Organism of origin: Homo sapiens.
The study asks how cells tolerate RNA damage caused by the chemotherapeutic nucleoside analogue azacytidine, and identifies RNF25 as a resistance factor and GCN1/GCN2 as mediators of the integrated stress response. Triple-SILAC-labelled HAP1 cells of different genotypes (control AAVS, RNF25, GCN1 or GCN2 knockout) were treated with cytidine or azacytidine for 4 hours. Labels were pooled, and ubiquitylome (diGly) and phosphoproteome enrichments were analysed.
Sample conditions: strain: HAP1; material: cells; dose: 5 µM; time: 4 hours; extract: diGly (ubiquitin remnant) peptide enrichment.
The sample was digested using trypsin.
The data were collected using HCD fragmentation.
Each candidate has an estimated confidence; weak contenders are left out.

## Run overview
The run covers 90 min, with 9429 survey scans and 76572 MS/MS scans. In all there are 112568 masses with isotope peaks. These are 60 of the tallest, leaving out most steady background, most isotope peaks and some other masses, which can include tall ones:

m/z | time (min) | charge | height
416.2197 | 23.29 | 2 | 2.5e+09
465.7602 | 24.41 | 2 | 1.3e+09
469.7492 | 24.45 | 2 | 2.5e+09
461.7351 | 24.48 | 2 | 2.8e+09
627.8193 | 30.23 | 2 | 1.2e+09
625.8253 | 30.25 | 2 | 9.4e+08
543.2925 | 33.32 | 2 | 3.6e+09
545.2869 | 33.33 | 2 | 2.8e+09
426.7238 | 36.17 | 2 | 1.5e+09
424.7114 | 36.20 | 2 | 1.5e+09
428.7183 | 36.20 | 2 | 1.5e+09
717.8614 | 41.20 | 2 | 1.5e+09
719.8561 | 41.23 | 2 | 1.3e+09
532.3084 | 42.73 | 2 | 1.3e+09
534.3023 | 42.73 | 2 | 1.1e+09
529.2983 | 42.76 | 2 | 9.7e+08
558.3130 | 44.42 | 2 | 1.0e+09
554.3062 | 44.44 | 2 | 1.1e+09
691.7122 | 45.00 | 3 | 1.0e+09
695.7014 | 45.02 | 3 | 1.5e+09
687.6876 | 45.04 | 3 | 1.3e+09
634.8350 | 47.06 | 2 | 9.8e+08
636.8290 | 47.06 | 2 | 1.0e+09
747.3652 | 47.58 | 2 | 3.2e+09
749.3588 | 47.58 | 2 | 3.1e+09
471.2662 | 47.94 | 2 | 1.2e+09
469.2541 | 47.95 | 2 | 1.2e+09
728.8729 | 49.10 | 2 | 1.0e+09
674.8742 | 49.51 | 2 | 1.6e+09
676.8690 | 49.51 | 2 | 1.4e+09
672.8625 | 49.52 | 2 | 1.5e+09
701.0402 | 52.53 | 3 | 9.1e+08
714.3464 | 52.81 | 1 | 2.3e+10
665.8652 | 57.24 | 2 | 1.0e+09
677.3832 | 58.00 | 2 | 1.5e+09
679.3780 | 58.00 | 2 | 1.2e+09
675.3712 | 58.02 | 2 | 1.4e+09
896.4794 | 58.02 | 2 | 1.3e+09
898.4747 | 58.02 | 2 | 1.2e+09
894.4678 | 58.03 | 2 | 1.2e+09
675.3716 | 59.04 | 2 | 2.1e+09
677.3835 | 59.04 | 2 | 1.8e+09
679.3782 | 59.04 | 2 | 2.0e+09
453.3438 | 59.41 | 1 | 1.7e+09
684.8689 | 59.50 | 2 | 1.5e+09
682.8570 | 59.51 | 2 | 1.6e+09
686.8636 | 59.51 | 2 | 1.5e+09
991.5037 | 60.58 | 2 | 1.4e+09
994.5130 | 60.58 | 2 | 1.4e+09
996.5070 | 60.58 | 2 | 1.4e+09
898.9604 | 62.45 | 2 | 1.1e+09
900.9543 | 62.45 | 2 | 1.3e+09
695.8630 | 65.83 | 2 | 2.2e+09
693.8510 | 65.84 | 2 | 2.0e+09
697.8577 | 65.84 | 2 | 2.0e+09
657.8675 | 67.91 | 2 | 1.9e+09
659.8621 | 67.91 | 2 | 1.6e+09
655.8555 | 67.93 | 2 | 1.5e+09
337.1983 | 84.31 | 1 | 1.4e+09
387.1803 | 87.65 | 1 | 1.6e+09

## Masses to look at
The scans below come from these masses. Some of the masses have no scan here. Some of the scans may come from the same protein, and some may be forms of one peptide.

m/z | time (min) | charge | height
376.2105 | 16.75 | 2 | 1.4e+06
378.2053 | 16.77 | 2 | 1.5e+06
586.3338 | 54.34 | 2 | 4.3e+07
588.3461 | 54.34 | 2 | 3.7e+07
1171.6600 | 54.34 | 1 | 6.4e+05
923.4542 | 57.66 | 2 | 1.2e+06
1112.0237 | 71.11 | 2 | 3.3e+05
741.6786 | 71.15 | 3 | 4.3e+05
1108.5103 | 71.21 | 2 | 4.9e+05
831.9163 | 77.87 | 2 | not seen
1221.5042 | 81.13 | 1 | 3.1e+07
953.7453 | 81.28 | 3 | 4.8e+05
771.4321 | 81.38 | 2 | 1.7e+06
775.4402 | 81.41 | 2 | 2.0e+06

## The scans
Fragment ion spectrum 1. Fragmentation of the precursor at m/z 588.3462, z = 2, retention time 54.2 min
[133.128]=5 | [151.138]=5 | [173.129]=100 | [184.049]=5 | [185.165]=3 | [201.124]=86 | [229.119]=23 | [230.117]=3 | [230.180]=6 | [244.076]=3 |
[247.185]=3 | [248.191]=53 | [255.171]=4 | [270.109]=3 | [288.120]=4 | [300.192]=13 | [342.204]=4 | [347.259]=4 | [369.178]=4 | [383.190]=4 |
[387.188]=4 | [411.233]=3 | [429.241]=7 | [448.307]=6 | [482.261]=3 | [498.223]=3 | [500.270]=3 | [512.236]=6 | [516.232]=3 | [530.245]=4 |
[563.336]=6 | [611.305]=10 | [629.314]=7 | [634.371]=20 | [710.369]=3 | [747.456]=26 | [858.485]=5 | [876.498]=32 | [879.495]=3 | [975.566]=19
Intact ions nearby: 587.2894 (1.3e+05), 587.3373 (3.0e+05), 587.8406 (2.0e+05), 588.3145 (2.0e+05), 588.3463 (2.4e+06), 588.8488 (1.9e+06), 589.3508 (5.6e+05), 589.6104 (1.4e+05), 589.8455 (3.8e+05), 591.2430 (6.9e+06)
Annotated peaks: 151.138 [y1]; 248.191 [y2]; 347.259 [y3]; 448.307 [y4]; 563.336 [y5]; 634.371 [y6]; 747.456 [y7]; 876.498 [y8]; 975.566 [y9]; 201.124 [b2]; 300.192 [b3]; 133.128 [y1-H2O]; 230.180 [y2-H2O]; 858.485 [y8-H2O]; 710.369 [b7-H2O]; 173.129 [a2]; 229.119 [VE internal]; 270.109 [ADT-H2O internal]; 288.120 [ADT internal]; 342.204 [LVE internal]; 387.188 [ADTV internal]
Hits: {"SLVEIADTVPK[+4.0251]": 0.99}
Source protein: Importin-5 (IPO5, O00410) (or a close relative)

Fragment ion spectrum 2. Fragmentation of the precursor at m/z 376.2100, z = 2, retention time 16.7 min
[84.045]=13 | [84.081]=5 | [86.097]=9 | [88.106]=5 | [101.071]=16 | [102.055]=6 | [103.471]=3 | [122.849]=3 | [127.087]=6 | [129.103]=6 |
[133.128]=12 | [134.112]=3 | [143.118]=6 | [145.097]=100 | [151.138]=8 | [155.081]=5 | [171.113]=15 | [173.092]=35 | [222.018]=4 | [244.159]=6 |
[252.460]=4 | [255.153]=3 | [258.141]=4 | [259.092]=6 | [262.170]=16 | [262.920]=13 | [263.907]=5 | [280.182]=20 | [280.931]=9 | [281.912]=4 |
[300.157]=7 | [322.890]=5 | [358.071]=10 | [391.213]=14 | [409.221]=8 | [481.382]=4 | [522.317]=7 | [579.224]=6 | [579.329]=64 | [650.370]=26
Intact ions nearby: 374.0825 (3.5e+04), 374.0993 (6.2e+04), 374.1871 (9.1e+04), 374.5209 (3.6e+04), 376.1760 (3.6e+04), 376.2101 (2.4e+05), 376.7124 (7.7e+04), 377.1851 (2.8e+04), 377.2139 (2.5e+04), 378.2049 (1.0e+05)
Annotated peaks: 151.138 [y1]; 280.182 [y2]; 409.221 [y3]; 522.317 [y4]; 579.329 [y5]; 650.370 [y6]; 173.092 [b2]; 133.128 [y1-H2O]; 134.112 [y1-NH3]; 262.170 [y2-H2O]; 391.213 [y3-H2O]; 155.081 [b2-H2O]; 145.097 [a2]; 143.118 [GL-CO internal]; 171.113 [GL internal]; 259.092 [EE internal]; 300.157 [GLE internal]; 84.045 [imm(E-H2O)]; 86.097 [imm(L/I)]; 102.055 [imm(E)]
Hits: {"TAGLEEK[+4.0251]": 0.99}
Source protein: Importin-5 (IPO5, O00410)

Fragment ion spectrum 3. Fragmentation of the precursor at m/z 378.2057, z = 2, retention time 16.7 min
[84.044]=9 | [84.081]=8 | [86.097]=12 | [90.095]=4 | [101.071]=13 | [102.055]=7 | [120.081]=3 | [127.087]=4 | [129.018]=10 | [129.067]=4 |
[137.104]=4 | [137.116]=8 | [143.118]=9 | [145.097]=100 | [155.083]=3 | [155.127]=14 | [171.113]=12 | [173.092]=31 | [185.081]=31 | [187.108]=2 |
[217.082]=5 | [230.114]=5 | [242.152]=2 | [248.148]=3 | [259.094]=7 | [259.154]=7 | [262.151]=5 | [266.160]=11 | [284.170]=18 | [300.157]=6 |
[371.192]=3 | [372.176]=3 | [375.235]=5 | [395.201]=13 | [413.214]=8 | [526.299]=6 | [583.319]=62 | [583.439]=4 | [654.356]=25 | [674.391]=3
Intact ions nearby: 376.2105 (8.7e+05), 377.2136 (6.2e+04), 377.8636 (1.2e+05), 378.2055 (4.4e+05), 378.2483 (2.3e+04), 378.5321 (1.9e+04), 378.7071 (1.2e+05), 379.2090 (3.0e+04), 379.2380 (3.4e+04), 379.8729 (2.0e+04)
Relative to scan 2, the neutral mass is about 3.99 Da heavier. The peaks in common include scan 2's b2. Moved by the same mass: scan 2's y1 to 155.127, y2 to 284.170, y3 to 413.214, y4 to 526.299, y5 to 583.319.
Annotated peaks: 155.127 [y1]; 284.170 [y2]; 413.214 [y3]; 526.299 [y4]; 583.319 [y5]; 654.356 [y6]; 173.092 [b2]; 230.114 [b3]; 137.116 [y1-H2O]; 266.160 [y2-H2O]; 395.201 [y3-H2O]; 155.083 [b2-H2O]; 145.097 [a2]; 101.071 [AG-CO internal]; 129.067 [AG internal]; 143.118 [GL-CO internal]; 171.113 [GL internal]; 242.152 [AGL internal]; 259.094 [EE internal]; 300.157 [GLE internal]; 371.192 [AGLE internal]; 372.176 [LEE internal]; 84.044 [imm(E-H2O)]; 86.097 [imm(L/I)]; 102.055 [imm(E)]
Hits: {"TAGLEEK[+8.0142]": 0.99}
Source protein: Importin-5 (IPO5, O00410)

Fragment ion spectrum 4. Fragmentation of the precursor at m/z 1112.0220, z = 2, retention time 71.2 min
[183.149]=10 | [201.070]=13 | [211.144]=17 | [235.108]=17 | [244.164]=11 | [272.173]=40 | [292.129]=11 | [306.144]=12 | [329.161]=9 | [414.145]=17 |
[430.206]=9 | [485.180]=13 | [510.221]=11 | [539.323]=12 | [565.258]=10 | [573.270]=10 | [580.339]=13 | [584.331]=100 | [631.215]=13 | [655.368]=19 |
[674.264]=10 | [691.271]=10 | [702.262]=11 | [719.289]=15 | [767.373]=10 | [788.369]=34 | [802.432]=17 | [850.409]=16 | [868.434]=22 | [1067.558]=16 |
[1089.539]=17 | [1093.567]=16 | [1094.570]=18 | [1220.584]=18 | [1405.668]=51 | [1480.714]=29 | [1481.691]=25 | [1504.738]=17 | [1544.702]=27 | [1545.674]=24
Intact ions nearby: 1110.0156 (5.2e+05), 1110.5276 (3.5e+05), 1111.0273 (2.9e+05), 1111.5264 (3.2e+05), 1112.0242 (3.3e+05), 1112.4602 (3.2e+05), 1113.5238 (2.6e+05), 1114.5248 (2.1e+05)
Annotated peaks: 584.331 [y5]; 655.368 [y6]; 802.432 [y7]; 1089.539 [y10]; 1220.584 [y11]; 1405.668 [y13]; 1504.738 [y14]; 235.108 [b2]; 306.144 [b3]; 719.289 [b6]; 631.215 [b5-NH3]; 702.262 [b6-NH3]; 414.145 [AC[+125.0477]N internal]; 430.206 [PGFQ internal]; 485.180 [AAC[+125.0477]N internal]
Hits: {"YAAC[+125.0477]NAVGQMATDFAPGFQK[+8.0142]": 0.90}
Source protein: Importin-5 (IPO5, O00410)

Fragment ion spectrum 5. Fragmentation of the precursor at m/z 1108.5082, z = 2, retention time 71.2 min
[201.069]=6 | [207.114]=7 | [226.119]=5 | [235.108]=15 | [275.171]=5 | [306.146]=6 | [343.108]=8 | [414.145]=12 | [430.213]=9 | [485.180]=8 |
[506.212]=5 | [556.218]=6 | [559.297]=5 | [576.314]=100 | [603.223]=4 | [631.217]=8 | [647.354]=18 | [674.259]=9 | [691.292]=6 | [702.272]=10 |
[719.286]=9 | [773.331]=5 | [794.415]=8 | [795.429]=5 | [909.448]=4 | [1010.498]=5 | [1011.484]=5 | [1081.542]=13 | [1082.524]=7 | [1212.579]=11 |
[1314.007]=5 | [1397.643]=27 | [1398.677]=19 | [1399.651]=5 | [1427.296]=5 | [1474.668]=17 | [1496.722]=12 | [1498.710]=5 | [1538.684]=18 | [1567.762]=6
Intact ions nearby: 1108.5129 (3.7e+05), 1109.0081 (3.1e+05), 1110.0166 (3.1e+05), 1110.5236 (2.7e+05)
Annotated peaks: 275.171 [y2]; 576.314 [y5]; 647.354 [y6]; 794.415 [y7]; 909.448 [y8]; 1010.498 [y9]; 1081.542 [y10]; 1212.579 [y11]; 1397.643 [y13]; 1496.722 [y14]; 1567.762 [y15]; 235.108 [b2]; 306.146 [b3]; 719.286 [b6]; 559.297 [y5-NH3]; 631.217 [b5-NH3]; 207.114 [a2]; 691.292 [a6]; 226.119 [APG internal]; 343.108 [C[+125.0477]N internal]; 414.145 [AC[+125.0477]N internal]; 430.213 [PGFQ internal]; 485.180 [AAC[+125.0477]N internal]
Hits: {"YAAC[+125.0477]NAVGQMATDFAPGFQK isolated at M+1": 0.90}
Source protein: Importin-5 (IPO5, O00410)

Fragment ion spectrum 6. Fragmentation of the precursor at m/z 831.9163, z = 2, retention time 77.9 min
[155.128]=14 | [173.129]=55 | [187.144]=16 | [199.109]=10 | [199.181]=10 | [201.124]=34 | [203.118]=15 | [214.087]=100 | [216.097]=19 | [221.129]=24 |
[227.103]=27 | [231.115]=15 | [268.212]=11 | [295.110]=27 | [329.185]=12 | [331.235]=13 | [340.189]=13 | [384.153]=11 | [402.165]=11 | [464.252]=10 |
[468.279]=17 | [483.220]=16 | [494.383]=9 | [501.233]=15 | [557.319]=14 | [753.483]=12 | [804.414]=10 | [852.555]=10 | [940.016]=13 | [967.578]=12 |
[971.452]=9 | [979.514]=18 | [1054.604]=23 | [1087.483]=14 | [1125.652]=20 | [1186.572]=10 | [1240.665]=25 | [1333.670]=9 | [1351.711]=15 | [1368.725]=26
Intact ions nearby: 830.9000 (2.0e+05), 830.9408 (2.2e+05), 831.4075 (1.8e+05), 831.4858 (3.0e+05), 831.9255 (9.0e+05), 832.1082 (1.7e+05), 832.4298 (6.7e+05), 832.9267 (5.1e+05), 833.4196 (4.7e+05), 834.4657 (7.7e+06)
Annotated peaks: 155.128 [y1]; 268.212 [y2]; 494.383 [y4]; 753.483 [y6]; 852.555 [y7]; 967.578 [y8]; 1054.604 [y9]; 1125.652 [y10]; 1240.665 [y11]; 1368.725 [y12]; 295.110 [b2]; 1351.711 [y12-NH3]; 231.115 [b2-CH4SO]; 402.165 [QDAS internal]
Hits: {"FM[+15.9949]QDASDVMQLLLK[+8.0142]": 0.99}
Source protein: Importin-5 (IPO5, O00410)

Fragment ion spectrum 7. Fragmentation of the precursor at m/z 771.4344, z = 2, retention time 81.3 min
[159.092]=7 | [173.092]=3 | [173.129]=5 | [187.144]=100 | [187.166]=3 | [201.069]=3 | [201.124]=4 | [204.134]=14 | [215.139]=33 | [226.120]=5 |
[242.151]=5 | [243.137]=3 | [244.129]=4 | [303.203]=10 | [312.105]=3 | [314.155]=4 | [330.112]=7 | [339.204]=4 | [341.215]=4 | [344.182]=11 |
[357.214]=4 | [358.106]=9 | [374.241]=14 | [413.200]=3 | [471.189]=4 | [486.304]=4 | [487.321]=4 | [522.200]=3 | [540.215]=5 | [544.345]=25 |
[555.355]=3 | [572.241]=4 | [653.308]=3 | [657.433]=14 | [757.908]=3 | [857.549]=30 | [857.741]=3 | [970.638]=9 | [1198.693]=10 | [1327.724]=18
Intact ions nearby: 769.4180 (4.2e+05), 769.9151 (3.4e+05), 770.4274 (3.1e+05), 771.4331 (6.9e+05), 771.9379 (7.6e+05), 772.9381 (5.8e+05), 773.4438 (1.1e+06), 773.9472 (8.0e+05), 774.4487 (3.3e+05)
Annotated peaks: 204.134 [y2]; 303.203 [y3]; 374.241 [y4]; 487.321 [y5]; 544.345 [y6]; 657.433 [y7]; 857.549 [y9]; 970.638 [y10]; 1198.693 [y11]; 1327.724 [y12]; 215.139 [b2]; 344.182 [b3]; 572.241 [b4]; 357.214 [y4-NH3]; 187.144 [a2]; 173.129 [IS-CO internal]; 201.124 [IS internal]; 242.151 [GLA internal]; 330.112 [EC[+125.0477]-CO internal]; 358.106 [EC[+125.0477] internal]; 471.189 [IEC[+125.0477] internal]
Hits: {"TIEC[+125.0477]ISLIGLAVGK": 0.90}
Source protein: Importin-5 (IPO5, O00410)

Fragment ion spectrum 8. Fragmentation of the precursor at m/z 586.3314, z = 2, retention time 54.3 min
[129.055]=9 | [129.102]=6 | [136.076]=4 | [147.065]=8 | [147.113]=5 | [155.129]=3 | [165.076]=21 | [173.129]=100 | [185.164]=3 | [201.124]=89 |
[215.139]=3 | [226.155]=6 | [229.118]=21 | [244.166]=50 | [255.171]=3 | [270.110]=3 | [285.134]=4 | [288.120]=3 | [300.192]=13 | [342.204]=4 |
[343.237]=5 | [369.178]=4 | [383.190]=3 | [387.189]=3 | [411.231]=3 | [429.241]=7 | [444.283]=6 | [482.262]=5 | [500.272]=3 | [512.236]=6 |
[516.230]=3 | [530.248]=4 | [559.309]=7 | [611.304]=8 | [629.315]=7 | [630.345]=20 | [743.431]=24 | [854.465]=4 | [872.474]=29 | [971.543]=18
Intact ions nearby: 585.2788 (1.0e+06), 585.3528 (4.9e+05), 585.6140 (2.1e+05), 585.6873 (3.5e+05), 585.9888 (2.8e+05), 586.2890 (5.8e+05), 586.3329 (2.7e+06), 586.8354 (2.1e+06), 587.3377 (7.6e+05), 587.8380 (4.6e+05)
Relative to scan 1, this peptide measures about 4.03 Da lighter. Recurring here: that scan's b2 and b3. Shifted by that mass: scan 1's y1 to 147.113, y2 to 244.166, y3 to 343.237, y4 to 444.283, y5 to 559.309.
Annotated peaks: 147.113 [y1]; 244.166 [y2]; 343.237 [y3]; 444.283 [y4]; 559.309 [y5]; 630.345 [y6]; 743.431 [y7]; 872.474 [y8]; 971.543 [y9]; 201.124 [b2]; 300.192 [b3]; 129.102 [y1-H2O]; 226.155 [y2-H2O]; 854.465 [y8-H2O]; 173.129 [a2]; 229.118 [VE internal]; 270.110 [ADT-H2O internal]; 288.120 [ADT internal]; 342.204 [LVE internal]; 387.189 [ADTV internal]
Hits: {"SLVEIADTVPK": 0.99}
Source protein: Importin-5 (IPO5, O00410) (or a close relative)

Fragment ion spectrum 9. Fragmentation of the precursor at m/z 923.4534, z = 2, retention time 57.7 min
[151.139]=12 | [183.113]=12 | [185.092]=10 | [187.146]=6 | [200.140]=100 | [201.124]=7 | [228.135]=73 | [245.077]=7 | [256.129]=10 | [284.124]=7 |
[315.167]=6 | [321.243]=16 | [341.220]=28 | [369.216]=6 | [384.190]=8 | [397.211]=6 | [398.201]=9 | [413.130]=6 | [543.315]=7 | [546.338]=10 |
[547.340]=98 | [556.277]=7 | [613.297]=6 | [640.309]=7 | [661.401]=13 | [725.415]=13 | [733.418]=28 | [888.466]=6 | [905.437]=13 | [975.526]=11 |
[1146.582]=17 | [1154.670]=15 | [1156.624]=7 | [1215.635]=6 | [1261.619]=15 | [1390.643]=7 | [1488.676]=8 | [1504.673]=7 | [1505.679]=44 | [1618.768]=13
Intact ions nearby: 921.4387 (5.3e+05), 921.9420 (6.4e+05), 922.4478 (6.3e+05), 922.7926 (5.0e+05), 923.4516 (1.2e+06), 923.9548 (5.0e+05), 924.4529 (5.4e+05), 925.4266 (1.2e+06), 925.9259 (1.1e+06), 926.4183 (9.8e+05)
Annotated peaks: 151.139 [y1]; 321.243 [y3]; 547.340 [y5]; 733.418 [y6]; 975.526 [y8]; 1146.582 [y10]; 1261.619 [y11]; 1390.643 [y12]; 1505.679 [y13]; 1618.768 [y14]; 228.135 [b2]; 341.220 [b3]; 1488.676 [y13-NH3]; 200.140 [a2]; 245.077 [DE internal]; 284.124 [PEG internal]; 397.211 [PEGL internal]
Hits: {"NLIDEDGNNQWPEGLK[+4.0251]": 0.99}
Source protein: Importin-5 (IPO5, O00410)

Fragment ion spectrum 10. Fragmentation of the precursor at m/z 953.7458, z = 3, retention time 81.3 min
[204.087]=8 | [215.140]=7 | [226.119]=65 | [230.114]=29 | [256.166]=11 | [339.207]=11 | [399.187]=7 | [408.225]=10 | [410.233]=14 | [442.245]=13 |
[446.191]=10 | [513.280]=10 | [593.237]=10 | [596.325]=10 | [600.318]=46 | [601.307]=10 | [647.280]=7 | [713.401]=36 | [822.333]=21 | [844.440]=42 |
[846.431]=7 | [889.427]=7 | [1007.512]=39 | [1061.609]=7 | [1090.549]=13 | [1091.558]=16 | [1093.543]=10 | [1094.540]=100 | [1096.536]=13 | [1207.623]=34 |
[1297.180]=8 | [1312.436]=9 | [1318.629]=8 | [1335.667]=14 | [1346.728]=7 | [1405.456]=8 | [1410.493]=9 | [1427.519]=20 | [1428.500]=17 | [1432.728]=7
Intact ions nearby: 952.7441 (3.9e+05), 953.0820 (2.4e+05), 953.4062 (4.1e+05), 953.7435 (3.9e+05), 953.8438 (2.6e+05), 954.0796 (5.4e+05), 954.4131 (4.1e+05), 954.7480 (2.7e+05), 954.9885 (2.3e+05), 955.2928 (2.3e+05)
Annotated peaks: 256.166 [y2]; 442.245 [y3]; 513.280 [y4]; 600.318 [y5]; 713.401 [y6]; 844.440 [y7]; 1007.512 [y8]; 1094.540 [y9]; 1207.623 [y10]; 1335.667 [y11]; 1432.728 [y12]; 230.114 [b2]; 446.191 [b4]; 822.333 [b7]; 226.119 [PQ internal]; 339.207 [PQI internal]
Hits: {"TQTDFNDMEDDDPQISYMISAWAR[+10.0083]": 0.99}
Source protein: Importin-5 (IPO5, O00410)

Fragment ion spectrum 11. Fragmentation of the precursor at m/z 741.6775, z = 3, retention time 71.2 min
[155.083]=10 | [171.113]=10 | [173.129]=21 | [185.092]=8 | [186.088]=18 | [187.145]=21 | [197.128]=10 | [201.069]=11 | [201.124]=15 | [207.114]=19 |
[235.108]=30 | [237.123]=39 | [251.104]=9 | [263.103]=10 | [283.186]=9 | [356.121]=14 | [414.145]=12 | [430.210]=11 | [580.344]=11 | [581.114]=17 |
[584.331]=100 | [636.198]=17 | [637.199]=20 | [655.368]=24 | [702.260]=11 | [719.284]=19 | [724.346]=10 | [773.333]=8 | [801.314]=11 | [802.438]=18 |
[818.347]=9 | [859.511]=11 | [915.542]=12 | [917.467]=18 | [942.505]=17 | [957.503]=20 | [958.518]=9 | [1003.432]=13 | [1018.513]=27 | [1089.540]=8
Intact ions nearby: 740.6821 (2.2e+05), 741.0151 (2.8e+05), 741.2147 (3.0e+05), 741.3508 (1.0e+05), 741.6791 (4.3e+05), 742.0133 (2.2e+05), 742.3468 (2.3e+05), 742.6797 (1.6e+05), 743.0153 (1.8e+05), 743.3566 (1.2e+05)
The same neutral mass as scan 4, at another charge and at about the same time. Shared peaks include that scan's b2, b6, y5, y6, y7 and y10.
Annotated peaks: 283.186 [y2]; 584.331 [y5]; 655.368 [y6]; 802.438 [y7]; 917.467 [y8]; 1018.513 [y9]; 1089.540 [y10]; 235.108 [b2]; 719.284 [b6]; 818.347 [b7]; 1003.432 [b9]; 702.260 [b6-NH3]; 207.114 [a2]; 155.083 [PG internal]; 171.113 [AV internal]; 186.088 [NA internal]; 263.103 [DF internal]; 414.145 [AC[+125.0477]N internal]; 430.210 [PGFQ internal]
Hits: {"YAAC[+125.0477]NAVGQMATDFAPGFQK[+8.0142]": 0.90}
Source protein: Importin-5 (IPO5, O00410)

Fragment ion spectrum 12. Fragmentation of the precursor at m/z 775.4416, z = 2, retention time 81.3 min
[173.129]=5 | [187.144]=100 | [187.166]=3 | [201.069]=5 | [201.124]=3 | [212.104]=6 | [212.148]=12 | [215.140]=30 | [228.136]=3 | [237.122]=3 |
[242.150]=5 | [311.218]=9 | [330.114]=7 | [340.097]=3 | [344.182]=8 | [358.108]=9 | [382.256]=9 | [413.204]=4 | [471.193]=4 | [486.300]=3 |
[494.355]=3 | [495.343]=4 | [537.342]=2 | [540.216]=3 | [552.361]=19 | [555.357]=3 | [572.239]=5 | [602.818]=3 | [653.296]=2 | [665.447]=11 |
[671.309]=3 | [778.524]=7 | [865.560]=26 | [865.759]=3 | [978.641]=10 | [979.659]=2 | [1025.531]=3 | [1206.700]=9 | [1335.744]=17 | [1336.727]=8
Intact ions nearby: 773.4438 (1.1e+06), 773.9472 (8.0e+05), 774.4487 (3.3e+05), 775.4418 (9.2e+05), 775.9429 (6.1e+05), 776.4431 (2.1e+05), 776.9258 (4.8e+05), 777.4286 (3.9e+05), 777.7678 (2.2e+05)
Compared with scan 7, the neutral mass is about 8.01 Da heavier. Recurring here: scan 7's b2, b3 and b4. Shifted by that mass: that scan's y2 to 212.148, y3 to 311.218, y4 to 382.256, y5 to 495.343, y6 to 552.361.
Annotated peaks: 212.148 [y2]; 311.218 [y3]; 382.256 [y4]; 495.343 [y5]; 552.361 [y6]; 665.447 [y7]; 778.524 [y8]; 865.560 [y9]; 978.641 [y10]; 1206.700 [y11]; 1335.744 [y12]; 215.140 [b2]; 344.182 [b3]; 572.239 [b4]; 187.144 [a2]; 173.129 [IS-CO internal]; 201.124 [IS internal]; 228.136 [AVG internal]; 242.150 [GLA internal]; 330.114 [EC[+125.0477]-CO internal]; 340.097 [EC[+125.0477]-H2O internal]; 358.108 [EC[+125.0477] internal]; 471.193 [IEC[+125.0477] internal]
Hits: {"TIEC[+125.0477]ISLIGLAVGK[+8.0142]": 0.90}
Source protein: Importin-5 (IPO5, O00410)

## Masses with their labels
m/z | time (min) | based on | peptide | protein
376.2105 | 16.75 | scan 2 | TAGLEEK[+4.0251] | IPO5
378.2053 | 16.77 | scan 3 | TAGLEEK[+8.0142] | IPO5
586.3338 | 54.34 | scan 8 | SLVEIADTVPK | IPO5 (or a close relative)
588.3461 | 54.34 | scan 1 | SLVEIADTVPK[+4.0251] | IPO5 (or a close relative)
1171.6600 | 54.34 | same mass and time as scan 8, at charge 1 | SLVEIADTVPK | IPO5 (or a close relative)
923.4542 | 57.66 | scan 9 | NLIDEDGNNQWPEGLK[+4.0251] | IPO5
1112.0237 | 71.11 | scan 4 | YAAC[+125.0477]NAVGQMATDFAPGFQK[+8.0142] | IPO5
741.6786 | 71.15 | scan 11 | YAAC[+125.0477]NAVGQMATDFAPGFQK[+8.0142] | IPO5
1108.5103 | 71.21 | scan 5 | YAAC[+125.0477]NAVGQMATDFAPGFQK isolated at M+1 | IPO5
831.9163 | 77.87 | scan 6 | FM[+15.9949]QDASDVMQLLLK[+8.0142] | IPO5
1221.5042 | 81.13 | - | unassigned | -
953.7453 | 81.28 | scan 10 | TQTDFNDMEDDDPQISYMISAWAR[+10.0083] | IPO5
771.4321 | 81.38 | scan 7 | TIEC[+125.0477]ISLIGLAVGK | IPO5
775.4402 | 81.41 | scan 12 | TIEC[+125.0477]ISLIGLAVGK[+8.0142] | IPO5

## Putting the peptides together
- Scans 1, 2, 3, 4, 5, 6, 7, 8, 9, 10, 11 and 12: 7 peptides of Importin-5 (IPO5, O00410). These scans cover residues 119-134, 239-249, 417-436, 557-570, 573-610 and 672-678 of its 1097 residues. 1 of the peptides could also come from a close relative.